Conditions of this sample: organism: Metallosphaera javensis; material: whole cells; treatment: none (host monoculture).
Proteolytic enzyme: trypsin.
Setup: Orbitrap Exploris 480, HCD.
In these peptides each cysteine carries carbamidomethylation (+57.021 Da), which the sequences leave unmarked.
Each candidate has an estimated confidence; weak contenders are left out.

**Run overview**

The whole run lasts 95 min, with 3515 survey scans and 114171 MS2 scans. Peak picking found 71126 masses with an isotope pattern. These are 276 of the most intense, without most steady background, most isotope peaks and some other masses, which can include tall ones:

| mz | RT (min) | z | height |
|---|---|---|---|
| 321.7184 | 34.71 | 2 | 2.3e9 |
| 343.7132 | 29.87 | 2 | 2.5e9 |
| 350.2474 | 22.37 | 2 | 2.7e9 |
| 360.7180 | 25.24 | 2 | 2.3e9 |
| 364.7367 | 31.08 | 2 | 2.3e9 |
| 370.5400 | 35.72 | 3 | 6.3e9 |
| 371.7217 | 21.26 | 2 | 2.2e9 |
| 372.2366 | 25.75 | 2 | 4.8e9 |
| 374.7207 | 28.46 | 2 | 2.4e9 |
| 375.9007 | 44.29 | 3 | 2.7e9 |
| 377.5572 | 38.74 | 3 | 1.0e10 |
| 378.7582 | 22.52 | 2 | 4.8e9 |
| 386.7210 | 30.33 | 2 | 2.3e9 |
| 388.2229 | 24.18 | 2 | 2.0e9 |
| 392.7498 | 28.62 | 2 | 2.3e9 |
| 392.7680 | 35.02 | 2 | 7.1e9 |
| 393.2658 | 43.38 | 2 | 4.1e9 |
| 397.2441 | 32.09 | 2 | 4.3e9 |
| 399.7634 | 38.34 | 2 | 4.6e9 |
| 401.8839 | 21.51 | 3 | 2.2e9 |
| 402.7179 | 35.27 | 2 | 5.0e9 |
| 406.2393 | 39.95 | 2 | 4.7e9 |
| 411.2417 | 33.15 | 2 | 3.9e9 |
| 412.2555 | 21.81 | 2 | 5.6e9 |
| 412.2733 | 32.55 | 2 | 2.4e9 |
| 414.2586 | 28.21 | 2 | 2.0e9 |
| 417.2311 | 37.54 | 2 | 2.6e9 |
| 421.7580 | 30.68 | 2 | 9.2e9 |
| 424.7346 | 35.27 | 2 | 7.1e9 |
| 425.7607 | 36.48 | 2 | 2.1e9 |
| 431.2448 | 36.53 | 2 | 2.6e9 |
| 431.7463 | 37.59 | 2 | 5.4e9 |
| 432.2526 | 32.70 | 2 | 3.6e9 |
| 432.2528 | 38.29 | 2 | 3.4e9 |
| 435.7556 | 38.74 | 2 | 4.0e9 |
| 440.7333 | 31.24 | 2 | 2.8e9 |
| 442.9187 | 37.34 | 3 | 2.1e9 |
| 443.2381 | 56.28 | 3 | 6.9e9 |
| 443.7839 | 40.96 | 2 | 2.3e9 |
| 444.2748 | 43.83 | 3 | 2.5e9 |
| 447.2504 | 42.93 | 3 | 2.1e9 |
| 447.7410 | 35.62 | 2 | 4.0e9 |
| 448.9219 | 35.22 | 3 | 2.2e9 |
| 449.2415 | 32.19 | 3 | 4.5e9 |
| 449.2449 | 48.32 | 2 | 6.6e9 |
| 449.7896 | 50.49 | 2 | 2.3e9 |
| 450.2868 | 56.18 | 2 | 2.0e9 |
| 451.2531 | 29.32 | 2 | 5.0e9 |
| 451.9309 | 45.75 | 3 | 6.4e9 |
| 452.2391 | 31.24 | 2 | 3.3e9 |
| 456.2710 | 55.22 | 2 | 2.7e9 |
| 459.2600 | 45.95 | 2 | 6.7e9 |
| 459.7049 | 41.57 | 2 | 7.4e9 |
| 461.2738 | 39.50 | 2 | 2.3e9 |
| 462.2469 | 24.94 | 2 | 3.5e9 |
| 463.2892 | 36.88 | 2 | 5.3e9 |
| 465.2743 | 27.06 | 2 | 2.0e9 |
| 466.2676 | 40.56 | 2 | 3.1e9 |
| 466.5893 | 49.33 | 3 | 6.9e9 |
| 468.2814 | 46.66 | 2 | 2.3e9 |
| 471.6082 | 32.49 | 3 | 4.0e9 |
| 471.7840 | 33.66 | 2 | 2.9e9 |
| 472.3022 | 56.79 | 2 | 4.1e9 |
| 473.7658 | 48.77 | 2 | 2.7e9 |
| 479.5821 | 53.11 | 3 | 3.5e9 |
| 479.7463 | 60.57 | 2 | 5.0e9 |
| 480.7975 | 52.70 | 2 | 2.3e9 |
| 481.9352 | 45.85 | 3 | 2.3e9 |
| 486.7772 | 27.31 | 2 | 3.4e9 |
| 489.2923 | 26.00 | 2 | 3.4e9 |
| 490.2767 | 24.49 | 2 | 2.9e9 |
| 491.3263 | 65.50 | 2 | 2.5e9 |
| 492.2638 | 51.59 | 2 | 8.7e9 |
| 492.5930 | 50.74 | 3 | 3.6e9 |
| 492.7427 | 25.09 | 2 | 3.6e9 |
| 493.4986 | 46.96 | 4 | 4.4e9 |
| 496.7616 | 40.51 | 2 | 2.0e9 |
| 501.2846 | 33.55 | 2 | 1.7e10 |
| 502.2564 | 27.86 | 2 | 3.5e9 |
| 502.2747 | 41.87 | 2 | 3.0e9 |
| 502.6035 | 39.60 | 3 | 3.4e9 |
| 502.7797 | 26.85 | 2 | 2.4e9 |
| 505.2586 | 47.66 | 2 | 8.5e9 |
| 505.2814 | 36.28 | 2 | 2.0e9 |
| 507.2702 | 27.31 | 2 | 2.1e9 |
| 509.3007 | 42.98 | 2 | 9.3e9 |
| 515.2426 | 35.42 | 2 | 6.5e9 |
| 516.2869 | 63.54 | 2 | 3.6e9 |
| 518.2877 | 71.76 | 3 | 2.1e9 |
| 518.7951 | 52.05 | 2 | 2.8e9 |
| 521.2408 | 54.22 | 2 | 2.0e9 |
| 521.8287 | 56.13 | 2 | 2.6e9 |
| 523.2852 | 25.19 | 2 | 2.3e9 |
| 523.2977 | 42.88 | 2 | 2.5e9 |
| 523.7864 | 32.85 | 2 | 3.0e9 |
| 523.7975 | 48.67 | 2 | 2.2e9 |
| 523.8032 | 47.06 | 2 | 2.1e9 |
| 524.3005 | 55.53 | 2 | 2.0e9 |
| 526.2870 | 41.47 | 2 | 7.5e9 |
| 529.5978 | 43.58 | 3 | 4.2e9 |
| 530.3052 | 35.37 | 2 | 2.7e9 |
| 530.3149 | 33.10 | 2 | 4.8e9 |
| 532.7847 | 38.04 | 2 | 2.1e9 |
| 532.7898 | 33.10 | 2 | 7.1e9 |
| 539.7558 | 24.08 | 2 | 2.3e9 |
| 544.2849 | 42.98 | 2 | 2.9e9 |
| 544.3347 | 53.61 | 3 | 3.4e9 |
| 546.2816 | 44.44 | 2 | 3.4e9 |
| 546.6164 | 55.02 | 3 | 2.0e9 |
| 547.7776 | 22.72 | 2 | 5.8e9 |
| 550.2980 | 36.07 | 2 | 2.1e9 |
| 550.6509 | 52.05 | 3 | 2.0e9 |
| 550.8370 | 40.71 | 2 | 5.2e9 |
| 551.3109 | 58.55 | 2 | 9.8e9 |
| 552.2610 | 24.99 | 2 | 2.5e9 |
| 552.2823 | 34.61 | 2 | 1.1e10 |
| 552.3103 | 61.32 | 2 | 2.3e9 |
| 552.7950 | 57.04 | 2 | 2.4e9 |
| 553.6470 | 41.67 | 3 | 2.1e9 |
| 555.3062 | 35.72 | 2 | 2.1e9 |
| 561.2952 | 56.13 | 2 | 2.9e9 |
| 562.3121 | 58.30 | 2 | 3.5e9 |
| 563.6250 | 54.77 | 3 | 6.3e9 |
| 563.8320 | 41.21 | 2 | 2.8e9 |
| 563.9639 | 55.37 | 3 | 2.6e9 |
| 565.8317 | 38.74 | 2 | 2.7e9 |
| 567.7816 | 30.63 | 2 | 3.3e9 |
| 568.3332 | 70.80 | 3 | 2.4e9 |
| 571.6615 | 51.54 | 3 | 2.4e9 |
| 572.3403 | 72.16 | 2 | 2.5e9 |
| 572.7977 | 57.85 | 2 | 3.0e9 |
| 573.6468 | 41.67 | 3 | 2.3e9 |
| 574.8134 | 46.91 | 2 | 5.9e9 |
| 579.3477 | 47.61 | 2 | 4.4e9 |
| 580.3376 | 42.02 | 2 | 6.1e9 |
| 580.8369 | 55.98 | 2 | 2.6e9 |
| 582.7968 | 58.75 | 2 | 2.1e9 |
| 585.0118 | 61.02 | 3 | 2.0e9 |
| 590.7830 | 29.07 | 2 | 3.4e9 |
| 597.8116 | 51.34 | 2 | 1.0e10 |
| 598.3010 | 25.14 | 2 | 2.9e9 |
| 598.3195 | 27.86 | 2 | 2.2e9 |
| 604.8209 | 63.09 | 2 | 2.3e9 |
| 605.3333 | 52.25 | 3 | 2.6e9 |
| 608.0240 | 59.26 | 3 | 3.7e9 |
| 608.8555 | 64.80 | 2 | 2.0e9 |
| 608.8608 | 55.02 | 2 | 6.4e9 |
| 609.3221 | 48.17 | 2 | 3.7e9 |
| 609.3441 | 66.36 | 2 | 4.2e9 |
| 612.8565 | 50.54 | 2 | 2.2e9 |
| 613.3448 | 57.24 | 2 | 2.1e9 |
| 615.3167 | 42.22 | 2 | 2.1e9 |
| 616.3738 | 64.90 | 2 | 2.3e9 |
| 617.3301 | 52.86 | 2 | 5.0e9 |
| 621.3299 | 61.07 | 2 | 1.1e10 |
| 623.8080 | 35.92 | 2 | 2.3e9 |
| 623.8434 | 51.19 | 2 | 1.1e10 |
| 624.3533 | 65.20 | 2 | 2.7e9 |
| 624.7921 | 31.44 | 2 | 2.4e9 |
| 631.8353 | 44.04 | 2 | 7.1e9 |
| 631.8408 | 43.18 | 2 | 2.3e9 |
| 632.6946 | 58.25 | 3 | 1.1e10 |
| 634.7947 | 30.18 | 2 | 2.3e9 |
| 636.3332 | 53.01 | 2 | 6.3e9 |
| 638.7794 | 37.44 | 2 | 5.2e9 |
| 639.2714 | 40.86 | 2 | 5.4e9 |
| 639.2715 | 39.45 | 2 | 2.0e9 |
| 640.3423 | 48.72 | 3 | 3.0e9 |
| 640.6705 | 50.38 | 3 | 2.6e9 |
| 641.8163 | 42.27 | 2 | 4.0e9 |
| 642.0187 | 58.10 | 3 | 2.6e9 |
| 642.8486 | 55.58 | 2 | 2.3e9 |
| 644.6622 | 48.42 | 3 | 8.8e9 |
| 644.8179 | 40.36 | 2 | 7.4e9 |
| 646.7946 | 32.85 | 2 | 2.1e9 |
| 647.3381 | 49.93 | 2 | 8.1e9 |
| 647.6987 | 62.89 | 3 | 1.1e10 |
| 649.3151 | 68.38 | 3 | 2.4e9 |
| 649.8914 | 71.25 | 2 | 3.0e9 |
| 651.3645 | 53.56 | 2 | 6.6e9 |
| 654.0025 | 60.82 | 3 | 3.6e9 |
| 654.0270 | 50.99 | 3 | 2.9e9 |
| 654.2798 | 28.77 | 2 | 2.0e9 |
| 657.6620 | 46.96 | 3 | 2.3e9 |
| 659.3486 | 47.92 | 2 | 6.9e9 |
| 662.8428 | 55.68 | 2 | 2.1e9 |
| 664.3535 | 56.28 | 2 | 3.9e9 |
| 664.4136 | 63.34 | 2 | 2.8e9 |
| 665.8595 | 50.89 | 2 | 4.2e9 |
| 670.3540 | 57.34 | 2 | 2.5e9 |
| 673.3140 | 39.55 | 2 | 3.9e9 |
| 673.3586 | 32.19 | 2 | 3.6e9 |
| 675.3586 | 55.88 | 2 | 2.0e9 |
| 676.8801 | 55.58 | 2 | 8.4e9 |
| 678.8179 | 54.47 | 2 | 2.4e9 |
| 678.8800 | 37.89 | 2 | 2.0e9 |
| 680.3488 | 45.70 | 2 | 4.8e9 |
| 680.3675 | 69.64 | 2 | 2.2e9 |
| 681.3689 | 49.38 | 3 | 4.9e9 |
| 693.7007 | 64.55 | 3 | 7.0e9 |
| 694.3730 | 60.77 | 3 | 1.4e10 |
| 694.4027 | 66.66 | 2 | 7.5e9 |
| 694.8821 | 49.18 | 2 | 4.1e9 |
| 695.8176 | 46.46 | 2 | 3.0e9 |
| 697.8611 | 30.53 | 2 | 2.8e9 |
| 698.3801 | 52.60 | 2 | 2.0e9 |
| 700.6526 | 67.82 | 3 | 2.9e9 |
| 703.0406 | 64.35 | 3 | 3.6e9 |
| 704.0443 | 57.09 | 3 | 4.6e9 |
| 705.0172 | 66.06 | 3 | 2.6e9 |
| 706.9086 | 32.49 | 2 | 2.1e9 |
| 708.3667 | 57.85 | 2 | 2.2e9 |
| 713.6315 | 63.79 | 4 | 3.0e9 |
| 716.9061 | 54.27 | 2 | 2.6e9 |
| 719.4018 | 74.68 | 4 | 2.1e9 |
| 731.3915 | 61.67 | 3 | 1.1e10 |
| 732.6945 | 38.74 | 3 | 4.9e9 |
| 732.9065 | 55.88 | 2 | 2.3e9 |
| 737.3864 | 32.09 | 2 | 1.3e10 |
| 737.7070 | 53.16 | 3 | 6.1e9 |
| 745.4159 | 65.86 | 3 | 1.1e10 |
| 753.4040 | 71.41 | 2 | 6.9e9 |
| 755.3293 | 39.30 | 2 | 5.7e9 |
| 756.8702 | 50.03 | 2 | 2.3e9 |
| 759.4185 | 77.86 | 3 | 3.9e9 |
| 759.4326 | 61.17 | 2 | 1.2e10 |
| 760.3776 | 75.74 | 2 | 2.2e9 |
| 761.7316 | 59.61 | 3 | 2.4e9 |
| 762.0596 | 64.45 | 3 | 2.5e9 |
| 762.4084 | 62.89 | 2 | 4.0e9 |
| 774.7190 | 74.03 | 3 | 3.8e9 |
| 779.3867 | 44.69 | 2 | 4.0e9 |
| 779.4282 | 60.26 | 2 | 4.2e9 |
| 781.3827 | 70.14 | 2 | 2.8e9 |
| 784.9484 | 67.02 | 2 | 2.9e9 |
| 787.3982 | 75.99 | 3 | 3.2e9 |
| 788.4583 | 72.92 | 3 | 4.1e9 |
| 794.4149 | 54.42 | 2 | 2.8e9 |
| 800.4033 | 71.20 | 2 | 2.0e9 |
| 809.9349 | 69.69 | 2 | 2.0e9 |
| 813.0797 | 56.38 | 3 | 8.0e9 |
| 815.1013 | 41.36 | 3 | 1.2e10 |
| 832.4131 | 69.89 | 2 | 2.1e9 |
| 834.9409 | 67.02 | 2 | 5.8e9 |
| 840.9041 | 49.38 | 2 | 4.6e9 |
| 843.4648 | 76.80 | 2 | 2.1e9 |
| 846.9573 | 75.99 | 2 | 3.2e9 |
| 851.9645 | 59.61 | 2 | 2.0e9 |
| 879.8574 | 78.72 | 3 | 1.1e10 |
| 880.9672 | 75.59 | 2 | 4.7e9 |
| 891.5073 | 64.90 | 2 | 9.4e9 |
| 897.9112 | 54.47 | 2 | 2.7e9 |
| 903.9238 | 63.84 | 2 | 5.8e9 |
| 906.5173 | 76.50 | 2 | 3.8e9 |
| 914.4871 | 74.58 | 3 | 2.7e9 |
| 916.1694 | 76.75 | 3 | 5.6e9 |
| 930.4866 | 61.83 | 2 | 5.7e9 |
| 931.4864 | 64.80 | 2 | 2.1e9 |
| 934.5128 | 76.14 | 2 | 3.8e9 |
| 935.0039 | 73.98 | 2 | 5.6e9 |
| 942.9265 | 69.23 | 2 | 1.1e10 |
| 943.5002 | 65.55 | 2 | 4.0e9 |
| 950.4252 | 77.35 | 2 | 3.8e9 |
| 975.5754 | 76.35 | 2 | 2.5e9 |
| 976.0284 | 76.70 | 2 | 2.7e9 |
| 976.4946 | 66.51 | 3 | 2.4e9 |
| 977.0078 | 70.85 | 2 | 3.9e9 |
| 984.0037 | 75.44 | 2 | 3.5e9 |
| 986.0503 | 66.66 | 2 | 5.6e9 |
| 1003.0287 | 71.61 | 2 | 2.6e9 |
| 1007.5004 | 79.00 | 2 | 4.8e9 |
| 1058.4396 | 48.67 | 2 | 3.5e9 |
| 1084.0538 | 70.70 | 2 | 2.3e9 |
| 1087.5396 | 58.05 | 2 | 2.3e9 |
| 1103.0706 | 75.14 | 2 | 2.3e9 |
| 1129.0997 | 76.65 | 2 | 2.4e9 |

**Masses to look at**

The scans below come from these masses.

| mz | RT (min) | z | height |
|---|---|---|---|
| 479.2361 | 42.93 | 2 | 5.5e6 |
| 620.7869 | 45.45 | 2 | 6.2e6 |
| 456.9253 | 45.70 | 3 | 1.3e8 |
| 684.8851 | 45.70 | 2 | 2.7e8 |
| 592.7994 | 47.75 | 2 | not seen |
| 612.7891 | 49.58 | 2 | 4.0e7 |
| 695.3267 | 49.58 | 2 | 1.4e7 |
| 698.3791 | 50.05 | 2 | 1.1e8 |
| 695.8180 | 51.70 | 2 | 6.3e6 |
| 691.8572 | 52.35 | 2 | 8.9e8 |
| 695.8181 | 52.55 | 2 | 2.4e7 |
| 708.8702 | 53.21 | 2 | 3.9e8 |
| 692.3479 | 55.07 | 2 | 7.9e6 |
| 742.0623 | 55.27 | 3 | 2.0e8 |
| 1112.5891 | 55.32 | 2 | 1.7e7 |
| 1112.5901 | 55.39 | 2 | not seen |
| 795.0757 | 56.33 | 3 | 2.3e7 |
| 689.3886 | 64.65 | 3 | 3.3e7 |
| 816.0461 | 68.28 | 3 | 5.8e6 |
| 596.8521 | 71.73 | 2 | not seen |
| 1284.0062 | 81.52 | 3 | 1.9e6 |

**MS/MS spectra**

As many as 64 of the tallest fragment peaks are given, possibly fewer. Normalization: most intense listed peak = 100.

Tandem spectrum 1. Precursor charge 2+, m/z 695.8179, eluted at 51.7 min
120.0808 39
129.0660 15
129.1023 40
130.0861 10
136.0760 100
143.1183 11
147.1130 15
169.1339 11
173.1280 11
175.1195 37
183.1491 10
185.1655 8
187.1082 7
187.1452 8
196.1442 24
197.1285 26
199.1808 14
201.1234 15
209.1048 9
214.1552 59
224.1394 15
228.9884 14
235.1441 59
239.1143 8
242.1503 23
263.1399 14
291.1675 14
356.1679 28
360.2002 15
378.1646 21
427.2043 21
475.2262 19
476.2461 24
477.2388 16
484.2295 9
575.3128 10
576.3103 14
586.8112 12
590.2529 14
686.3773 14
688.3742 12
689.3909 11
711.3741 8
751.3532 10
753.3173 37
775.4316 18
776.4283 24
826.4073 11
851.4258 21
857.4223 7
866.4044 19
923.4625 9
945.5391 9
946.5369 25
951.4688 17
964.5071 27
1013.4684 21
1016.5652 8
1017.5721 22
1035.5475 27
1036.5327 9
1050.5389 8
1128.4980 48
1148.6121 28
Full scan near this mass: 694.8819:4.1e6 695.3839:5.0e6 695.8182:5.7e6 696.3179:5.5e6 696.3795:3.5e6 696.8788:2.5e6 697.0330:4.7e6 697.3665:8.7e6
Assigned peaks: 120.0808 immonium F, 136.0760 immonium Y, 175.1195 y1, 235.1441 a2, 263.1399 b2, 360.2002 y3, 378.1646 b3, 475.2262 y4, 590.2529 y5, 753.3173 y6, 866.4044 y7, 1013.4684 y8, 1128.4980 y9
Candidate: YVDFLYN(deam)DNAR
How sure: 0.99

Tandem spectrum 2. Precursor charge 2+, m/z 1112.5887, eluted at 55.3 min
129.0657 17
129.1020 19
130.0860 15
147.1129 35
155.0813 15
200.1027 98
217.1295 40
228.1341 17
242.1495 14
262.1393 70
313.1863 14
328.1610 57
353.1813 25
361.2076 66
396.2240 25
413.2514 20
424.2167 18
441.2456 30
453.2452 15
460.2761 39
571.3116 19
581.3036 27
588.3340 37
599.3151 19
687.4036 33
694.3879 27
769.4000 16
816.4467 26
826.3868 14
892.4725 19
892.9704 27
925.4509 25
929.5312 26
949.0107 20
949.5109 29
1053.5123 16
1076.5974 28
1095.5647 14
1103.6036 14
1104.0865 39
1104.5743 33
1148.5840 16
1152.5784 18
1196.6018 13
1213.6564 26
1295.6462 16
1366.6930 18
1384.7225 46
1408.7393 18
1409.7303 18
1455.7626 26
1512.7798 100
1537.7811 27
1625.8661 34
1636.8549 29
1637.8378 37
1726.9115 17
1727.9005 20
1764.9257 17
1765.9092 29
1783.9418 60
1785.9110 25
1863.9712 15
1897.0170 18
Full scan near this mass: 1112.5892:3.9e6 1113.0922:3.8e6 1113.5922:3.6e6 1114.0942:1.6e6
Assigned peaks: 129.0657 b2, 129.1020 y1-H2O, 130.0860 y1-NH3, 147.1129 y1, 200.1027 b3, 228.1341 int. VQ, 242.1495 int. QL, 262.1393 y2, 313.1863 int. AQL, 328.1610 b4, 361.2076 y3, 413.2514 a5, 424.2167 b5-NH3, 441.2456 b5, 460.2761 y4, 571.3116 y5-NH3, 581.3036 b7-H2O, 588.3340 y5, 599.3151 b7, 687.4036 y6, 694.3879 b8-H2O, 816.4467 y7, 892.4725 y17^2, 892.9704 y17^2 isotope, 929.5312 y8, 949.0107 y18^2, 949.5109 y18^2 isotope, 1076.5974 y9, 1104.0865 precursor-NH3^2, 1148.5840 b13, 1213.6564 y10, 1295.6462 b14, 1384.7225 y12, 1408.7393 b15, 1409.7303 b15 isotope, 1455.7626 y13, 1512.7798 y14, 1537.7811 b16, 1625.8661 y15, 1636.8549 b17, 1726.9115 y16, 1727.9005 y16 isotope, 1765.9092 y17-H2O, 1783.9418 y17, 1863.9712 b19, 1897.0170 y18
Candidate: GAAQLGTLGAGNHFLEVQVVDK
How sure: 0.99

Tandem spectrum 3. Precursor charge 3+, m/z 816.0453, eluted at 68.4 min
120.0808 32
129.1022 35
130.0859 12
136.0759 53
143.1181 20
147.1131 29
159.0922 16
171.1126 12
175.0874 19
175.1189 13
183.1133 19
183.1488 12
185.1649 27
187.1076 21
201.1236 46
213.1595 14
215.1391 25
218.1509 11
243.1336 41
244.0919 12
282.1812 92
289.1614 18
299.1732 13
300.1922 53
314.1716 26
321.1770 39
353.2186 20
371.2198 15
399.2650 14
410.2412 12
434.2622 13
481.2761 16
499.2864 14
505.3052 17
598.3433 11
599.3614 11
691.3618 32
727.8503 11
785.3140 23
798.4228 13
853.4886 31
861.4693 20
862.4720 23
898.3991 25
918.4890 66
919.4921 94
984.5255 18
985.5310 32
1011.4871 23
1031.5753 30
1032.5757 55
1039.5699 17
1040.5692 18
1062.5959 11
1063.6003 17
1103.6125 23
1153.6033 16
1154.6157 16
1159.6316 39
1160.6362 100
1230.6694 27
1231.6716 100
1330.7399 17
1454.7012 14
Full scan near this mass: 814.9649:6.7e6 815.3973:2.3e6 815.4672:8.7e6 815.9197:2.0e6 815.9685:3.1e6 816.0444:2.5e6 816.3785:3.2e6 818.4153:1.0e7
Assigned peaks: 120.0808 immonium F, 175.1189 y1, 201.1236 a2, 289.1614 y2, 727.8503 y13^2, 785.3140 y6, 898.3991 y7, 1011.4871 y8, 1454.7012 y13
Candidate: EVENFMELGADTVILHEDDNR
How sure: 0.90

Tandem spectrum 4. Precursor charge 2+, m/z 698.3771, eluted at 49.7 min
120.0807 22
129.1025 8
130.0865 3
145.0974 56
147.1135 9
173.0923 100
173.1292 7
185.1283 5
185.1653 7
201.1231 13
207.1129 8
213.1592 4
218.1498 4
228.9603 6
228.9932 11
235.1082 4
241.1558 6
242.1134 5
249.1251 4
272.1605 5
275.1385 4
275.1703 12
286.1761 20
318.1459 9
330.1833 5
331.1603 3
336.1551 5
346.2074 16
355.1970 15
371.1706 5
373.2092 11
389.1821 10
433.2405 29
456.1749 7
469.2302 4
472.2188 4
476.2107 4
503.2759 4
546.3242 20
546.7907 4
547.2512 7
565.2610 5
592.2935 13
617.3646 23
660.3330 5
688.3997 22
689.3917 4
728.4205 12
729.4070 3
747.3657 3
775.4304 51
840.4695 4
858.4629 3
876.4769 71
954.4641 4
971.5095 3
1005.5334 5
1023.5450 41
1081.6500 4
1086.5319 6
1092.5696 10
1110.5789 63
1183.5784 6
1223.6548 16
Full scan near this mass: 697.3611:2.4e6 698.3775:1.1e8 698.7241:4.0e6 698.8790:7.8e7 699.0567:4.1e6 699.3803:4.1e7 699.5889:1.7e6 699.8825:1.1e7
Assigned peaks: 120.0807 immonium F, 129.1025 y1-H2O, 130.0865 y1-NH3, 145.0974 a2, 147.1135 y1, 173.0923 b2, 185.1283 int. AL, 201.1231 y2-NH3, 207.1129 int. SF-CO, 218.1498 y2, 235.1082 int. SF, 249.1251 int. FT, 272.1605 int. ALS, 275.1703 y3, 286.1761 b3, 318.1459 int. SFT-H2O, 331.1603 int. TSAA, 336.1551 int. SFT, 346.2074 y4, 355.1970 b4-H2O, 373.2092 b4, 433.2405 y5, 503.2759 y11-H2O^2, 546.3242 y6, 546.7907 y12-H2O^2, 617.3646 y7, 688.3997 y8, 775.4304 y9, 858.4629 y10-H2O, 876.4769 y10, 1005.5334 y11-H2O, 1023.5450 y11, 1092.5696 y12-H2O, 1110.5789 y12, 1223.6548 y13
Candidate: TALSFTSAALSAGAK
How sure: 0.99

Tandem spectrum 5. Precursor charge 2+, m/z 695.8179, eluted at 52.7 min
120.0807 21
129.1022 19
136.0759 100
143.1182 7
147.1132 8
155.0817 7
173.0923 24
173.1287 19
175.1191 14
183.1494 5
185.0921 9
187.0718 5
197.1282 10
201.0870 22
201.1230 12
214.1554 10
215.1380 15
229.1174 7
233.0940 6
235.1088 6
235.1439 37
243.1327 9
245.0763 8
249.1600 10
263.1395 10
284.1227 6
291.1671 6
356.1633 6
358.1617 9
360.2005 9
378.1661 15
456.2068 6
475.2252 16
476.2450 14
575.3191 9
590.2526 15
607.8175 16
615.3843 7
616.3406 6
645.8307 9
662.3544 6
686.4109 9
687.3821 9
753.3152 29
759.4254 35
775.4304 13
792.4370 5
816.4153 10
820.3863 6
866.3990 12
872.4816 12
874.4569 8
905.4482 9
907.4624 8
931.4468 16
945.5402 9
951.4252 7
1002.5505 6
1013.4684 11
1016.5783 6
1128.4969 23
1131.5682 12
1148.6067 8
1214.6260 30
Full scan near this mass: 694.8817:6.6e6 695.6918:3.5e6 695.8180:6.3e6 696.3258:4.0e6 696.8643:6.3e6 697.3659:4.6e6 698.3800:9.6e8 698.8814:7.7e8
Same precursor as scan 1. Recurring here: scan 1's y1, y3, y4, y5, y6, y7, y8 and y9.
Assigned peaks: 120.0807 immonium F, 136.0759 immonium Y, 175.1191 y1, 235.1439 a2, 263.1395 b2, 360.2005 y3, 378.1661 b3, 475.2252 y4, 590.2526 y5, 753.3152 y6, 866.3990 y7, 1013.4684 y8, 1128.4969 y9
Candidate: YVDFLYN(deam)DNAR
How sure: 0.99

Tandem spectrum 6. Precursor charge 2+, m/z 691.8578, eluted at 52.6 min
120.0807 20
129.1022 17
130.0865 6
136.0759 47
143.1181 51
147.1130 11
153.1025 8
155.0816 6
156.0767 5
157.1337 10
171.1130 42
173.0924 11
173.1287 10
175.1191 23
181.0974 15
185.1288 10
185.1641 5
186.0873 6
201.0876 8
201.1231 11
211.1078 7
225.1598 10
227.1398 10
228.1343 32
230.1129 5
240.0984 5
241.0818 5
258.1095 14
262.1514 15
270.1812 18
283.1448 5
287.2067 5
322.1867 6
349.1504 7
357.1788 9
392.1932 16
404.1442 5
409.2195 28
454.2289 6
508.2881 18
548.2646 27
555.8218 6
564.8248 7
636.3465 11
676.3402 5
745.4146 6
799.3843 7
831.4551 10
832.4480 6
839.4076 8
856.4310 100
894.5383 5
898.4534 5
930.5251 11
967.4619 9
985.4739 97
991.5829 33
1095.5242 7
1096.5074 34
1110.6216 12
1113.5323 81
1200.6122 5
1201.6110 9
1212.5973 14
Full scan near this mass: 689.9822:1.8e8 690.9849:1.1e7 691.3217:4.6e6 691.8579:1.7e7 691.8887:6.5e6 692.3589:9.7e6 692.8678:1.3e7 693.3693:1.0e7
Assigned peaks: 120.0807 immonium F, 136.0759 immonium Y, 143.1181 a2, 153.1025 b2-H2O, 171.1130 b2, 175.1191 y1, 186.0873 int. GQ, 228.1343 int. VQ, 230.1129 int. QE-CO, 240.0984 int. QE-H2O, 258.1095 int. QE, 262.1514 y2, 270.1812 b3, 349.1504 int. YGQ, 357.1788 int. VQE, 392.1932 y3-NH3, 409.2195 y3, 508.2881 y4, 548.2646 y9-H2O^2, 636.3465 y5, 676.3402 y6-NH3, 839.4076 y7-NH3, 856.4310 y7, 967.4619 y8-H2O, 985.4739 y8, 1095.5242 y9-H2O, 1096.5074 y9-NH3, 1113.5323 y9, 1212.5973 y10
Candidate: GLVQEYGQVFSR
How sure: 0.99

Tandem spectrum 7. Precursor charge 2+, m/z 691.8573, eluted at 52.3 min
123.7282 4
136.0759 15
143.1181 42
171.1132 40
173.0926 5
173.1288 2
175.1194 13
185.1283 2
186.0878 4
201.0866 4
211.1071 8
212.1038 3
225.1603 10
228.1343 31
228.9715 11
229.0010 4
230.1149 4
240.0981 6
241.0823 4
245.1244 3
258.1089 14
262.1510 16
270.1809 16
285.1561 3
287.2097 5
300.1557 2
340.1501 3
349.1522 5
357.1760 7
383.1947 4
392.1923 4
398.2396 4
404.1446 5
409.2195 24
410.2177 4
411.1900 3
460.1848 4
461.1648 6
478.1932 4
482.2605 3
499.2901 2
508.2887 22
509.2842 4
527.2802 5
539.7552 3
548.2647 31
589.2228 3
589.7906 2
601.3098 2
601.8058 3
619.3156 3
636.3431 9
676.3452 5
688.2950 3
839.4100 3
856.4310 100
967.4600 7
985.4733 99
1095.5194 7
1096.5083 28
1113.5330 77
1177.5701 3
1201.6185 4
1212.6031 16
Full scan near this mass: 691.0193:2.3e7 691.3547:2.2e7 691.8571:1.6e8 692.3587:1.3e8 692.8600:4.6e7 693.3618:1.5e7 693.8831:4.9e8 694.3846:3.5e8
Same precursor as scan 6 and at about the same time. Recurring here: that scan's y2, y3, y4, y5, y7, y8, y9 and y10.
Assigned peaks: 136.0759 immonium Y, 143.1181 a2, 171.1132 b2, 175.1194 y1, 186.0878 int. GQ, 228.1343 int. VQ, 230.1149 int. QE-CO, 240.0981 int. QE-H2O, 245.1244 y2-NH3, 258.1089 int. QE, 262.1510 y2, 270.1809 b3, 285.1561 int. GQV, 349.1522 int. YGQ, 357.1760 int. VQE, 392.1923 y3-NH3, 398.2396 b4, 409.2195 y3, 478.1932 int. QEYG, 499.2901 a5, 508.2887 y4, 527.2802 b5, 548.2647 y9-H2O^2, 619.3156 y5-NH3, 636.3431 y5, 676.3452 y6-NH3, 839.4100 y7-NH3, 856.4310 y7, 967.4600 y8-H2O, 985.4733 y8, 1095.5194 y9-H2O, 1096.5083 y9-NH3, 1113.5330 y9, 1212.6031 y10
Candidate: GLVQEYGQVFSR
How sure: 0.99

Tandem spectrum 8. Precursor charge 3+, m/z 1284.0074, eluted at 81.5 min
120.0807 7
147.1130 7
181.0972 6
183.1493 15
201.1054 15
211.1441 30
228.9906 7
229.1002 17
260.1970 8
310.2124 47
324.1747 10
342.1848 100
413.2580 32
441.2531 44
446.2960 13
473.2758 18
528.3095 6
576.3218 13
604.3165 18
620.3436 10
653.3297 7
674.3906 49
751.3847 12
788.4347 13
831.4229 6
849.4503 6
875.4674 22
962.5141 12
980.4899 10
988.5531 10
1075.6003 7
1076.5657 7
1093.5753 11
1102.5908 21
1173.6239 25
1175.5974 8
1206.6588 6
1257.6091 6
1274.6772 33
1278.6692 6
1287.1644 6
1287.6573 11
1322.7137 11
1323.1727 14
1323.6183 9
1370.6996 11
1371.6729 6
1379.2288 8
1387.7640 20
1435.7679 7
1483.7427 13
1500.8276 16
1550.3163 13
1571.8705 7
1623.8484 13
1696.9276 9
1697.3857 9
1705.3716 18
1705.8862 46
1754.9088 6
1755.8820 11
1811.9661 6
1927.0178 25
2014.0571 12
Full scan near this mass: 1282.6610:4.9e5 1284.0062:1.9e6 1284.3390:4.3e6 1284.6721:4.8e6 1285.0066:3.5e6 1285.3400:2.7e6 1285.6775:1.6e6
Assigned peaks: no assignments
Candidate: no peptide assigned

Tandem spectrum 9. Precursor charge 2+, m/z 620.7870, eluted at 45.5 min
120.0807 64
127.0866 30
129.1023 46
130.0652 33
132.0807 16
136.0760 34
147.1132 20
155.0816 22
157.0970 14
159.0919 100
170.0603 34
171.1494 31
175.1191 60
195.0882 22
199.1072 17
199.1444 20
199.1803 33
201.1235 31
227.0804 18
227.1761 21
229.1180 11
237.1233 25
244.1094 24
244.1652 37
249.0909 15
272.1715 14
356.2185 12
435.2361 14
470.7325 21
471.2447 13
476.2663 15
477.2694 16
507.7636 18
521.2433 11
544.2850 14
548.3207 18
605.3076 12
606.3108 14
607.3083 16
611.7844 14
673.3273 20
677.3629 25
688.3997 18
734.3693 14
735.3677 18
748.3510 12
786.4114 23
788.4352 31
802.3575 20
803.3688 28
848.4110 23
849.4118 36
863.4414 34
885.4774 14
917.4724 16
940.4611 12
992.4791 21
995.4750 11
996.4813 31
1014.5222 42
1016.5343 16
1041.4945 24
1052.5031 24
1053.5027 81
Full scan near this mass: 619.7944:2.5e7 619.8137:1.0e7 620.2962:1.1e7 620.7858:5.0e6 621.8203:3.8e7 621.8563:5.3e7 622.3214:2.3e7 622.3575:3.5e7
Assigned peaks: 136.0760 immonium Y, 159.0919 immonium W, 175.1191 y1, 249.0909 b2, 272.1715 y2, 435.2361 y3, 548.3207 y4, 611.7844 precursor-H2O^2, 677.3629 y5, 863.4414 y6, 992.4791 y7
Candidate: M(ox)TEWEIYPR
How sure: 0.99

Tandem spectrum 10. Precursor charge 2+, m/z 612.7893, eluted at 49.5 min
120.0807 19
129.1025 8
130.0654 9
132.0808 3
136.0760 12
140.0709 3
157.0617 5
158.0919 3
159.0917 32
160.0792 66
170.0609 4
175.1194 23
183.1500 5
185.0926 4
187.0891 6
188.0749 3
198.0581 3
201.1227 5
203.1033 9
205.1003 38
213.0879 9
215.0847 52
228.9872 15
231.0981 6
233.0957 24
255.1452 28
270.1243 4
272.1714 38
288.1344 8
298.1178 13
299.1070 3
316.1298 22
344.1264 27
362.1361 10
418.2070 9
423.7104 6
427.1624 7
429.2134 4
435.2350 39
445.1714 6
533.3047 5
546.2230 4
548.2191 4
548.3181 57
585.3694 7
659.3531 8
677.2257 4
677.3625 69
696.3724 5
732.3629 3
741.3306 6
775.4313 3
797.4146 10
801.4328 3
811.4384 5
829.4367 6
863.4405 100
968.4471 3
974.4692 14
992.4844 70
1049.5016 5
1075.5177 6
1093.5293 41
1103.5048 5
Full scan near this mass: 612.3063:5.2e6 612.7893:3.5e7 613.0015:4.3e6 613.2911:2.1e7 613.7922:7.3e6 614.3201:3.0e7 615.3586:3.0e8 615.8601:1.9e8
Against scan 9, this peptide measures about 16.00 Da lighter. Recurring here: that scan's y1, y2, y3, y4, y5, y6 and y7. Shifted by that mass: that scan's b2 to 233.0957.
Assigned peaks: 136.0760 immonium Y, 158.0919 y1-NH3, 159.0917 immonium W, 175.1194 y1, 203.1033 int. TE-CO, 205.1003 a2, 213.0879 int. TE-H2O, 215.0847 b2-H2O, 231.0981 int. TE, 233.0957 b2, 255.1452 y2-NH3, 272.1714 y2, 288.1344 int. EW-CO, 298.1178 int. EW-H2O, 316.1298 int. EW, 344.1264 b3-H2O, 362.1361 b3, 418.2070 y3-NH3, 423.7104 y6-NH3^2, 427.1624 int. EWE-H2O, 429.2134 int. WEI, 435.2350 y3, 445.1714 int. EWE, 546.2230 int. TEWE, 548.2191 b4, 548.3181 y4, 659.3531 y5-H2O, 677.3625 y5, 863.4405 y6, 974.4692 y7-H2O, 992.4844 y7, 1075.5177 y8-H2O, 1093.5293 y8
Candidate: MTEWEIYPR
How sure: 0.99

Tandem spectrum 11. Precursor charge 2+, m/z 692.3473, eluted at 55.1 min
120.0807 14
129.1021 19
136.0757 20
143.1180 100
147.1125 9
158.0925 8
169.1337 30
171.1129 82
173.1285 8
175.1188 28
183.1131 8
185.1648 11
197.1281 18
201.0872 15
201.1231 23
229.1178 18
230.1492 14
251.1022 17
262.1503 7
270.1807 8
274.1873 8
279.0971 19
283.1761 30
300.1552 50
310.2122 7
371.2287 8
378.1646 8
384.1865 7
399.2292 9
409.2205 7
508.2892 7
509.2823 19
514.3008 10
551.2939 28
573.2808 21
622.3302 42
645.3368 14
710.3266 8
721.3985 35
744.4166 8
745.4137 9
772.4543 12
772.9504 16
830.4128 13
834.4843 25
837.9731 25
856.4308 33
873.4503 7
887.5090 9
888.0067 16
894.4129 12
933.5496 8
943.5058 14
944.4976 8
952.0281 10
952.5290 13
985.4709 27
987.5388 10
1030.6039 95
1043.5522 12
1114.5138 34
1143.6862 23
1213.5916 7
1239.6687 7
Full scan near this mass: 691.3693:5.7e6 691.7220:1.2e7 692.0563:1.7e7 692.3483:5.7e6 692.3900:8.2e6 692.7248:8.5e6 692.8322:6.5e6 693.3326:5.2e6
Against scan 6, this peptide measures about 0.98 Da heavier. Shared peaks include that scan's b2, b3, y1, y2, y3, y4, y7 and y8. Moved by the same mass: scan 6's y9 to 1114.5138, y10 to 1213.5916.
Assigned peaks: 120.0807 immonium F, 136.0757 immonium Y, 143.1180 a2, 158.0925 y1-NH3, 171.1129 b2, 175.1188 y1, 262.1503 y2, 270.1807 b3, 371.2287 a4, 399.2292 b4, 409.2205 y3, 508.2892 y4, 856.4308 y7, 985.4709 y8, 1114.5138 y9, 1213.5916 y10
Candidate: GLVQ(deam)EYGQVFSR
How sure: 0.99

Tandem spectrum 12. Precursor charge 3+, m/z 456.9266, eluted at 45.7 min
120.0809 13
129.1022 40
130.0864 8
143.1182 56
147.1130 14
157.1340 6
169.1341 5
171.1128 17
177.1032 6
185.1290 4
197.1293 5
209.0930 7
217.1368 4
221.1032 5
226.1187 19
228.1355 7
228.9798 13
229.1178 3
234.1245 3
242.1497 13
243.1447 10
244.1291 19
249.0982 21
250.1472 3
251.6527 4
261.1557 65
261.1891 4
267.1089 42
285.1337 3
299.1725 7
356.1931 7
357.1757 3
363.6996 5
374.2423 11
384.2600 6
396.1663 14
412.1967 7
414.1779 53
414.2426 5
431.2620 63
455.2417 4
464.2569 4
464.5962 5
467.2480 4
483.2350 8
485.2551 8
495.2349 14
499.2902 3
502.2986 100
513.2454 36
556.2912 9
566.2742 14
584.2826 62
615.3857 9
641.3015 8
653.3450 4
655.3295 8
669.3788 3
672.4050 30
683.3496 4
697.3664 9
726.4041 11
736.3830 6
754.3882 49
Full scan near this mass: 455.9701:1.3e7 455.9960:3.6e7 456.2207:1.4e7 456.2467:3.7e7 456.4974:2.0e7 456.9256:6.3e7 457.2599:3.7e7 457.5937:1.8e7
Assigned peaks: 120.0809 immonium F, 129.1022 y1-H2O, 130.0864 y1-NH3, 143.1182 int. VA-CO, 147.1130 y1, 157.1340 int. AL-CO, 171.1128 int. VA, 185.1290 int. AL, 228.1355 int. IN, 242.1497 int. ALG, 243.1447 y2-H2O, 244.1291 y2-NH3, 249.0982 b2-H2O, 251.6527 y5^2, 261.1557 y2, 267.1089 b2, 285.1337 int. HF, 299.1725 int. GIAG, 356.1931 int. AGIN, 374.2423 y3, 396.1663 b3-H2O, 414.1779 b3, 431.2620 y4, 455.2417 int. HFVA, 495.2349 b4-H2O, 502.2986 y5, 513.2454 b4, 556.2912 a5, 566.2742 b5-H2O, 584.2826 b5, 615.3857 y6, 672.4050 y7, 697.3664 b6, 736.3830 b7-H2O, 754.3882 b7
Candidate: EHFVALGIAGINK
How sure: 0.99

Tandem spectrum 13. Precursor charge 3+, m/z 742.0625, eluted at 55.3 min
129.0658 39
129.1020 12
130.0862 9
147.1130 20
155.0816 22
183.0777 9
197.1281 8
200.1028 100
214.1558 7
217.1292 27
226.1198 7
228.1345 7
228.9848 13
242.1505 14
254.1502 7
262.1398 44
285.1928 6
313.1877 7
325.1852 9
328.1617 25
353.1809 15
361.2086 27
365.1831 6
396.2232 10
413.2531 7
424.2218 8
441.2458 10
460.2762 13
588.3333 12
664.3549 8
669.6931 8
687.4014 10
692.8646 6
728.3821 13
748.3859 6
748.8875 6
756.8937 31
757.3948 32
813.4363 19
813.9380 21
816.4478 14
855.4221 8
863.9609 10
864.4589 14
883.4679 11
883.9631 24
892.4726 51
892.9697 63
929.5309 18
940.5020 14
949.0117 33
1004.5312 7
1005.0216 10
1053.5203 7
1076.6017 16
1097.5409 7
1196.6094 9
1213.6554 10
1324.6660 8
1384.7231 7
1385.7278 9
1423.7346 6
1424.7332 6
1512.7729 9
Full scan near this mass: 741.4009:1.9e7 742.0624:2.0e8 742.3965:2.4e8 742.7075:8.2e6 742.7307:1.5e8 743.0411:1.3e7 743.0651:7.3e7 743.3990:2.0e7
Same neutral mass as scan 2, in a different charge state and at about the same time. Shared peaks include scan 2's y7, y8, y9, y10, y12, y14, y17^2 and y18^2.
Assigned peaks: 129.0658 b2, 129.1020 y1-H2O, 130.0862 y1-NH3, 147.1130 y1, 200.1028 b3, 214.1558 int. QL-CO, 228.1345 int. VQ, 242.1505 int. QL, 262.1398 y2, 313.1877 int. AQL, 328.1617 b4, 361.2086 y3, 413.2531 a5, 424.2218 b5-NH3, 441.2458 b5, 460.2762 y4, 588.3333 y5, 664.3549 y11^2, 687.4014 y6, 692.8646 y12^2, 728.3821 y13^2, 748.3859 y14-NH3^2, 748.8875 y14-NH3^2 isotope, 756.8937 y14^2, 757.3948 y14^2 isotope, 813.4363 y15^2, 813.9380 y15^2 isotope, 816.4478 y7, 863.9609 y16^2, 864.4589 y16^2 isotope, 883.4679 y17-H2O^2, 883.9631 y17-NH3^2, 892.4726 y17^2, 892.9697 y17^2 isotope, 929.5309 y8, 940.5020 y18-NH3^2, 949.0117 y18^2, 1004.5312 y19-NH3^2, 1076.6017 y9, 1213.6554 y10, 1384.7231 y12, 1385.7278 y12 isotope, 1512.7729 y14
Candidate: GAAQLGTLGAGNHFLEVQVVDK
How sure: 0.99

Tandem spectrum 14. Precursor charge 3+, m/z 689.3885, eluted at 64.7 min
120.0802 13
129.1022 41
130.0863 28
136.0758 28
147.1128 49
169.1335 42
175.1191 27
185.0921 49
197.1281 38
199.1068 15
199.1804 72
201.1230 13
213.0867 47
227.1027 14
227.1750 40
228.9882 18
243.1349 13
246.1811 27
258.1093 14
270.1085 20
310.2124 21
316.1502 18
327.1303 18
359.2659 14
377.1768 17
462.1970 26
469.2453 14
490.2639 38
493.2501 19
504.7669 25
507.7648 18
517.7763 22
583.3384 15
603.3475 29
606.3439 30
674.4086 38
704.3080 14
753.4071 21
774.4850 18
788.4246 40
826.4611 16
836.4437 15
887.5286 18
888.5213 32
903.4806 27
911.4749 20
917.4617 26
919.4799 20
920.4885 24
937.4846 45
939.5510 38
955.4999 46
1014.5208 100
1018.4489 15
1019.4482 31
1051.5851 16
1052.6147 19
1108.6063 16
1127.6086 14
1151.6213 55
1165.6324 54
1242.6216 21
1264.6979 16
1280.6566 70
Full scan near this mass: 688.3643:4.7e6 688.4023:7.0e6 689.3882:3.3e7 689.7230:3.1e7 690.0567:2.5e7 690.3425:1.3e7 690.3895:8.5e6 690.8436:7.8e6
Assigned peaks: 175.1191 y1, 199.1804 a2, 227.1750 b2, 316.1502 int. LSD, 377.1768 y3, 490.2639 y4, 507.7648 y9^2, 583.3384 b5, 603.3475 y5, 788.4246 y7, 911.4749 y16-H2O^2, 917.4617 y8, 920.4885 y16^2, 939.5510 b8, 1014.5208 y9, 1052.6147 b9, 1127.6086 y10, 1242.6216 y11
Candidate: ILEQVIKDIPEGQILSDR
How sure: 0.99

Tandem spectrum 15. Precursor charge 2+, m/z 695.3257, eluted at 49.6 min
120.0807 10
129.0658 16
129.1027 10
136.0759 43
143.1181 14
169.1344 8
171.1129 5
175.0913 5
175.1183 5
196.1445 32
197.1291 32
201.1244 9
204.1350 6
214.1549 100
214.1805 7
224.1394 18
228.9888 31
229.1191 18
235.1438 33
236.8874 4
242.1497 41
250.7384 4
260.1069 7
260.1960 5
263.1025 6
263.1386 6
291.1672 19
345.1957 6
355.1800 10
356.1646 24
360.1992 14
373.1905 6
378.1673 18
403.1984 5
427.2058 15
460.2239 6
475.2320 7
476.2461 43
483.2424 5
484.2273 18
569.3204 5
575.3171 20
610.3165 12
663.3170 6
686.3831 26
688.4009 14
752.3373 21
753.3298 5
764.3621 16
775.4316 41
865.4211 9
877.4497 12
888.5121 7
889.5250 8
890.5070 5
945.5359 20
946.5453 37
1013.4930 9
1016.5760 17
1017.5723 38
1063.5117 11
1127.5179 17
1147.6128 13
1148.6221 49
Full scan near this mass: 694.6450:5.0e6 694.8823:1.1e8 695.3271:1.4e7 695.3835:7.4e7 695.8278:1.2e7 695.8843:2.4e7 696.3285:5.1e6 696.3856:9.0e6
Against scan 1, the neutral mass is about 0.98 Da lighter. Recurring here: scan 1's b2, b3, y1, y3 and y4. Moved by the same mass: that scan's y6 to 752.3373, y7 to 865.4211, y9 to 1127.5179.
Assigned peaks: 120.0807 immonium F, 136.0759 immonium Y, 175.1183 y1, 235.1438 a2, 263.1386 b2, 360.1992 y3, 378.1673 b3, 475.2320 y4, 752.3373 y6, 865.4211 y7, 1127.5179 y9
Candidate: YVDFLYNDNAR
How sure: 0.99

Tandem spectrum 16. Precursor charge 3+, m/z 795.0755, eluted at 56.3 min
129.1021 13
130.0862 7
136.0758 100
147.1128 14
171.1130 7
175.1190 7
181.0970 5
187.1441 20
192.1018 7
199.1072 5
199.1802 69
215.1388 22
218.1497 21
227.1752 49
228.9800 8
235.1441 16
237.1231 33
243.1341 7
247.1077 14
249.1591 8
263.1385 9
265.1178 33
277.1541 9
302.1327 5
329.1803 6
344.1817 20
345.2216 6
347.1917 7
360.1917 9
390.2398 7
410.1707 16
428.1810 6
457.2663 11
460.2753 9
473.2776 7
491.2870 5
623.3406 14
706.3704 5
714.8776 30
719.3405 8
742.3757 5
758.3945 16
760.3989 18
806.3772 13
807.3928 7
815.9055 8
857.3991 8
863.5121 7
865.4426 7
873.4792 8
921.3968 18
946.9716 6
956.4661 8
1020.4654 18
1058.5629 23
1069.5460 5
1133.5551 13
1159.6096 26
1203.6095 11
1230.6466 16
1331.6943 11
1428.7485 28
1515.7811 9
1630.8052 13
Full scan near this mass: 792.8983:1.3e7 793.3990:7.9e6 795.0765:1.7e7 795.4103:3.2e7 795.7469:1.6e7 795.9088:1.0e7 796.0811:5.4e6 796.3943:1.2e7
Assigned peaks: 129.1021 y1-H2O, 130.0862 y1-NH3, 136.0758 immonium Y, 147.1128 y1, 171.1130 int. PT-CO, 181.0970 int. PT-H2O, 199.1072 int. PT, 199.1802 a2, 215.1388 int. LE-CO, 218.1497 y2, 227.1752 b2, 235.1441 int. YV-CO, 237.1231 int. YT-CO, 243.1341 int. LE, 247.1077 int. YT-H2O, 249.1591 int. LY-CO, 263.1385 int. YV, 265.1178 int. YT, 277.1541 int. LY, 302.1327 int. VDS, 329.1803 y3-H2O, 347.1917 y3, 390.2398 b3, 410.1707 int. YTY-H2O, 428.1810 int. YTY, 460.2753 y4, 473.2776 b4-H2O, 491.2870 b4, 623.3406 y5, 706.3704 y13-NH3^2, 714.8776 y13^2, 758.3945 y14^2, 760.3989 y6, 807.3928 y15-NH3^2, 815.9055 y15^2, 865.4426 y16^2, 873.4792 y7, 946.9716 y17^2, 1058.5629 y9, 1159.6096 y10, 1230.6466 y11, 1331.6943 y12, 1428.7485 y13, 1515.7811 y14, 1630.8052 y15
Candidate: LLYTYVDSPTATGQLHYLEAK
How sure: 0.99

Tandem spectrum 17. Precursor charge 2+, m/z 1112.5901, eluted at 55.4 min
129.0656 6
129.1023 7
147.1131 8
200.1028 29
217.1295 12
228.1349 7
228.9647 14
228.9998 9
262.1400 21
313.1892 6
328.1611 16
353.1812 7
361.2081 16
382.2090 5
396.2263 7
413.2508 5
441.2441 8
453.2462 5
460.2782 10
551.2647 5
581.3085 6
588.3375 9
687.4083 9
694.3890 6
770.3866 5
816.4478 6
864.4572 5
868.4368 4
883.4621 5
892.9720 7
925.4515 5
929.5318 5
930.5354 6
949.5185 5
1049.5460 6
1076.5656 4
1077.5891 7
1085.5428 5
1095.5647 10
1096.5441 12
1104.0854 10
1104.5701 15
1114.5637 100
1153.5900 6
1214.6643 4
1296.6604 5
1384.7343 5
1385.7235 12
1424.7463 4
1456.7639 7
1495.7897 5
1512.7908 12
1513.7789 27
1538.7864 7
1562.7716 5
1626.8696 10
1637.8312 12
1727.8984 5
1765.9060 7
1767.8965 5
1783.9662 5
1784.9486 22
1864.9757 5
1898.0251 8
The same neutral mass as scan 13, in a different charge state and at about the same time. Recurring here: scan 13's y3, y4, y5, y6, y7, y8, y12 and y14.
Assigned peaks: 129.0656 b2, 129.1023 y1-H2O, 147.1131 y1, 200.1028 b3, 262.1400 y2, 313.1892 int. AQL, 328.1611 b4, 361.2081 y3, 413.2508 a5, 441.2441 b5, 460.2782 y4, 581.3085 b7-H2O, 588.3375 y5, 687.4083 y6, 694.3890 b8-H2O, 816.4478 y7, 883.4621 y17-H2O^2, 929.5318 y8, 1104.0854 precursor-NH3^2, 1384.7343 y12, 1512.7908 y14, 1765.9060 y17-H2O, 1783.9662 y17
Candidate: GAAQLGTLGAGNHFLEVQVVDK
How sure: 0.99

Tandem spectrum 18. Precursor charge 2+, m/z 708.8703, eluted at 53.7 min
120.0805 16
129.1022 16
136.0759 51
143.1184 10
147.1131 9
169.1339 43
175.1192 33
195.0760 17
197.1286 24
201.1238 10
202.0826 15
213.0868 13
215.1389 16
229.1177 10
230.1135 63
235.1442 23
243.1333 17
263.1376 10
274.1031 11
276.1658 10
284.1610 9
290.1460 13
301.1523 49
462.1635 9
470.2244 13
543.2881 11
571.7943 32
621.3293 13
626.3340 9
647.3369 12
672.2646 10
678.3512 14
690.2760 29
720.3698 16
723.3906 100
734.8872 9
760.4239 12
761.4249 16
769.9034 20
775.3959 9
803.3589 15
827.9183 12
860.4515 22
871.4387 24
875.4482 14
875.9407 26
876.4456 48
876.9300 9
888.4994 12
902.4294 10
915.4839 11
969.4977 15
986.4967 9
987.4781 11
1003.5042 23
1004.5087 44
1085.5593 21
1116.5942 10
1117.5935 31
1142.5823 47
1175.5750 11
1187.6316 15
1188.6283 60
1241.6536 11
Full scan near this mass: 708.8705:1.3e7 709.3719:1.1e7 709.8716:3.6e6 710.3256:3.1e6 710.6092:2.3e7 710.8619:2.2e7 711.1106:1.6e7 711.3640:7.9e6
Assigned peaks: 175.1192 y1, 213.0868 b2-NH3, 230.1135 b2, 276.1658 y2, 301.1523 b3, 647.3369 y5, 760.4239 y6, 875.4482 y7, 986.4967 y8-NH3, 1003.5042 y8, 1116.5942 y9, 1187.6316 y10
Candidate: TQAIQDILEETR
How sure: 0.99

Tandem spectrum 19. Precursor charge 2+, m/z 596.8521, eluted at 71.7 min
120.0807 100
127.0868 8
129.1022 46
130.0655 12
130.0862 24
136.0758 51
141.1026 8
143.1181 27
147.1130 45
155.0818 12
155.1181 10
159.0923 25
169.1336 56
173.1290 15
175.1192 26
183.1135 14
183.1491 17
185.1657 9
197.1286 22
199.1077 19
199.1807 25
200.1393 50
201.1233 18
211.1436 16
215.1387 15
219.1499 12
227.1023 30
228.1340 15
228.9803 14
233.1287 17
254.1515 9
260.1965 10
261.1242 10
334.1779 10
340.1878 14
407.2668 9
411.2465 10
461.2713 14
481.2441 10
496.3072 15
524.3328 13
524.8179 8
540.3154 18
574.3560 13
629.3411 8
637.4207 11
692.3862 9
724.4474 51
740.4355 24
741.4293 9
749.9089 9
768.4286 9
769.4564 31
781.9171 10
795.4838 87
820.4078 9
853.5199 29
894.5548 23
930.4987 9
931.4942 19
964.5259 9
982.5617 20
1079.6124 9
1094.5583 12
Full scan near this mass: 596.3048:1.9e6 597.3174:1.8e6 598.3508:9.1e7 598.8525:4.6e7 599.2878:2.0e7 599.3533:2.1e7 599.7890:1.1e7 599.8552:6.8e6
Assigned peaks: 120.0807 immonium F, 129.1022 y1-H2O, 130.0862 y1-NH3, 136.0758 immonium Y, 147.1130 y1, 183.1491 a2, 211.1436 b2, 260.1965 y2, 334.1779 int. IGY, 340.1878 b3, 407.2668 y3, 481.2441 int. GYLF, 540.3154 y9^2, 740.4355 y6, 768.4286 b7-H2O, 853.5199 y7, 982.5617 y8, 1079.6124 y9
Candidate: LPEIGYLFLK
How sure: 0.99

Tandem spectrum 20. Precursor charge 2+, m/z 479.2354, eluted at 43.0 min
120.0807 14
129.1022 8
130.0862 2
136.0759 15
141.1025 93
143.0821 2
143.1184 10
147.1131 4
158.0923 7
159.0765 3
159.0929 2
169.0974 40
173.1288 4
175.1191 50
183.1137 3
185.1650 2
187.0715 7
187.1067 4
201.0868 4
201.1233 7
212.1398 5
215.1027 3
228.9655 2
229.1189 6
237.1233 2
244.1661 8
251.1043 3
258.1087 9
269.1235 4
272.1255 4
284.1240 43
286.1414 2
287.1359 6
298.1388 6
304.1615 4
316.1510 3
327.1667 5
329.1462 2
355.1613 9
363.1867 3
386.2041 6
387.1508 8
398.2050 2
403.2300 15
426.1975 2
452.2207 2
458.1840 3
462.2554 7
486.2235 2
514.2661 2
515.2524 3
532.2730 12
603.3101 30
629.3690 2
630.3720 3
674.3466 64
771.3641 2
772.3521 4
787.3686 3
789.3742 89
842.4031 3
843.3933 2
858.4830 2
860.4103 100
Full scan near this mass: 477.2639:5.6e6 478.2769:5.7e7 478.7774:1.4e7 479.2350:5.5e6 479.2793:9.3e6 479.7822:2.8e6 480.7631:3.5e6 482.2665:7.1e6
Assigned peaks: 141.1025 a2, 143.0821 int. AA, 158.0923 y1-NH3, 159.0765 int. AD-CO, 169.0974 b2, 175.1191 y1, 187.0715 int. AD, 201.0868 int. AE, 201.1233 int. EV-CO, 229.1189 int. EV, 258.1087 int. ADA, 272.1255 int. AAE, 284.1240 b3, 287.1359 y2-NH3, 304.1615 y2, 327.1667 a4, 329.1462 int. ADAA, 355.1613 b4, 386.2041 y3-NH3, 387.1508 int. DAAE, 398.2050 a5, 403.2300 y3, 426.1975 b5, 514.2661 y4-H2O, 532.2730 y4, 603.3101 y5, 674.3466 y6, 771.3641 y7-H2O, 772.3521 y7-NH3, 789.3742 y7, 842.4031 y8-H2O, 860.4103 y8
Candidate: PADAAEVER
How sure: 0.99

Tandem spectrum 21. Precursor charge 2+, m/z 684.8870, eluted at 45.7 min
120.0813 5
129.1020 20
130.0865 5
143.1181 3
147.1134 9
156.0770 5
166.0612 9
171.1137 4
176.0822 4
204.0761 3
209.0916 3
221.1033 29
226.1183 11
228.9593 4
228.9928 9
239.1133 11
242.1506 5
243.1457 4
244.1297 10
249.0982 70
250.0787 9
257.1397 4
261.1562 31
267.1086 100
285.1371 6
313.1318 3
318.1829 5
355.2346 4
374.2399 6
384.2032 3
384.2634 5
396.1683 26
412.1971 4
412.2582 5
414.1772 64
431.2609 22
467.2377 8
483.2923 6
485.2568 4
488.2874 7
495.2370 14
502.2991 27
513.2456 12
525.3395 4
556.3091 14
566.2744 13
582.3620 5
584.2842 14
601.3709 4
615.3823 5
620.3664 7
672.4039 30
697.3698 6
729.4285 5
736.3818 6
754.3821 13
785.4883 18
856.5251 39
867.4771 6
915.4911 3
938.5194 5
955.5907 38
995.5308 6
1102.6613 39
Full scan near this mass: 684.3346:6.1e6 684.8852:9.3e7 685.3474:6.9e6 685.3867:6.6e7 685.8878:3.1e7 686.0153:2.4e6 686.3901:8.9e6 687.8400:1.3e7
Same neutral mass as scan 12, at another charge and at about the same time. The peaks in common include that scan's b7, y1, y2, y3, y4, y5, y6 and y7.
Assigned peaks: 120.0813 immonium F, 129.1020 y1-H2O, 130.0865 y1-NH3, 143.1181 int. VA-CO, 147.1134 y1, 171.1137 int. VA, 239.1133 a2, 242.1506 int. ALG, 243.1457 y2-H2O, 244.1297 y2-NH3, 249.0982 b2-H2O, 257.1397 int. HF-CO, 261.1562 y2, 267.1086 b2, 285.1371 int. HF, 318.1829 int. FVA, 355.2346 int. ALGI, 374.2399 y3, 384.2032 int. HFV, 396.1683 b3-H2O, 414.1772 b3, 431.2609 y4, 495.2370 b4-H2O, 502.2991 y5, 513.2456 b4, 566.2744 b5-H2O, 584.2842 b5, 615.3823 y6, 620.3664 y12^2, 672.4039 y7, 697.3698 b6, 736.3818 b7-H2O, 754.3821 b7, 785.4883 y8, 856.5251 y9, 867.4771 b8, 955.5907 y10, 995.5308 b10, 1102.6613 y11
Candidate: EHFVALGIAGINK
How sure: 0.99

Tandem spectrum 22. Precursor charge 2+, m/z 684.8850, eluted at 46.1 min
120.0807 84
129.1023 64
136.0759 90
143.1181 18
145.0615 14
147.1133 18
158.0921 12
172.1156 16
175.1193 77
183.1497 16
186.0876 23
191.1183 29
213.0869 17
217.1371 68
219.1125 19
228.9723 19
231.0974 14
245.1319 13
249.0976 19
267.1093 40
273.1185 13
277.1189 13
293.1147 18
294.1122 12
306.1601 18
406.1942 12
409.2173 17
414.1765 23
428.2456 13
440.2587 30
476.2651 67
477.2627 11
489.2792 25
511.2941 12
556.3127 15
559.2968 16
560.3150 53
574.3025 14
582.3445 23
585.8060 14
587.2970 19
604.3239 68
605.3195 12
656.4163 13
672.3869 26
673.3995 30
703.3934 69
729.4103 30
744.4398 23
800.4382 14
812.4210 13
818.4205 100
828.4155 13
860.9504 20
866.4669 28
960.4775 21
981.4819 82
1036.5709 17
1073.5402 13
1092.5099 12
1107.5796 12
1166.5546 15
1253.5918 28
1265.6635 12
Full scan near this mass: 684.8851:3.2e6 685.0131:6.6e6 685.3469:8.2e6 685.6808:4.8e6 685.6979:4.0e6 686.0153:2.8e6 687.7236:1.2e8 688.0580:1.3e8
Same neutral mass as scan 12, at another charge and at about the same time. Shared peaks include that scan's b2, b3 and y1.
Assigned peaks: 120.0807 immonium F, 129.1023 y1-H2O, 147.1133 y1, 249.0976 b2-H2O, 267.1093 b2, 414.1765 b3
Candidate: EHFVALGIAGINK
How sure: 0.90
Likely interfering peptide: TYHAWGMTETEAIATVNR, 3+, precursor 684.33. Ions: 175.1193 y1, 489.2792 y4, 560.3150 y5, 673.3995 y6, 744.4398 y7

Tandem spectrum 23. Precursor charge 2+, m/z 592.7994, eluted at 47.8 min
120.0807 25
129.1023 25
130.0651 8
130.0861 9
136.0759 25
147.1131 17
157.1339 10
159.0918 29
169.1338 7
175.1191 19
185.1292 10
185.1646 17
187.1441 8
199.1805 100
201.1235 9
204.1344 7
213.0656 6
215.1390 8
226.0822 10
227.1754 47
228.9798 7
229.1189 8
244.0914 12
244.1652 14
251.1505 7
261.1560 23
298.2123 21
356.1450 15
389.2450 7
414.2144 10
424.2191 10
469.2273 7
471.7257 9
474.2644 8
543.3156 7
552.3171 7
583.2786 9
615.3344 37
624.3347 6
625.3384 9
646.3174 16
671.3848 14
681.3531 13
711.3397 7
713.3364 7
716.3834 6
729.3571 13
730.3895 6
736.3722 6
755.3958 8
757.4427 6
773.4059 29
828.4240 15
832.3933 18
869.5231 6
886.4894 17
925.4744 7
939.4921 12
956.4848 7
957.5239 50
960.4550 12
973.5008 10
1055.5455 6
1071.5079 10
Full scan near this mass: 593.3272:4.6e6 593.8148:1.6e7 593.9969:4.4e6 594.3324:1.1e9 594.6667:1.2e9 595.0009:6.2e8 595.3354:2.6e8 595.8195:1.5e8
Assigned peaks: 120.0807 immonium F, 136.0759 immonium Y, 175.1191 y1, 201.1235 a2, 229.1189 b2, 389.2450 y3, 552.3171 y4, 681.3531 y5, 828.4240 y6, 956.4848 y7, 1071.5079 y8
Candidate: LDQFEYLTR
How sure: 0.99
Likely interfering peptide: IIALGTPEELK, 2+, precursor 592.35. Ions: 147.1131 y1, 227.1754 b2, 298.2123 b3, 615.3344 y5, 716.3834 y6, 773.4059 y7, 886.4894 y8, 957.5239 y9

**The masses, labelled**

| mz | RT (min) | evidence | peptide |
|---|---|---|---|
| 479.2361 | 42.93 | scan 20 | PADAAEVER |
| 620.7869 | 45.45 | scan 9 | M(ox)TEWEIYPR |
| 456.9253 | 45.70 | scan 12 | EHFVALGIAGINK |
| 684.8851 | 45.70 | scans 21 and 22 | EHFVALGIAGINK |
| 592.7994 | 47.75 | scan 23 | LDQFEYLTR |
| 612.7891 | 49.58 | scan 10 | MTEWEIYPR |
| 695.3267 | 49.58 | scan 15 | YVDFLYNDNAR |
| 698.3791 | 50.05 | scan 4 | TALSFTSAALSAGAK |
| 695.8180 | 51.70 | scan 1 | YVDFLYN(deam)DNAR |
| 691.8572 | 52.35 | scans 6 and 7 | GLVQEYGQVFSR |
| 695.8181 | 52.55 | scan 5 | YVDFLYN(deam)DNAR |
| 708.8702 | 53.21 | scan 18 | TQAIQDILEETR |
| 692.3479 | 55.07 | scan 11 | GLVQ(deam)EYGQVFSR |
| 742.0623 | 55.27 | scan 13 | GAAQLGTLGAGNHFLEVQVVDK |
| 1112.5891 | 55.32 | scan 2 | GAAQLGTLGAGNHFLEVQVVDK |
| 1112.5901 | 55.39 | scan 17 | GAAQLGTLGAGNHFLEVQVVDK |
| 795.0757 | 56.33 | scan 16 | LLYTYVDSPTATGQLHYLEAK |
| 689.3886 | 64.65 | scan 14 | ILEQVIKDIPEGQILSDR |
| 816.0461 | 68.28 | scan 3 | EVENFMELGADTVILHEDDNR |
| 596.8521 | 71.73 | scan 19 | LPEIGYLFLK |
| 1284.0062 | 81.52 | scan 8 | no label |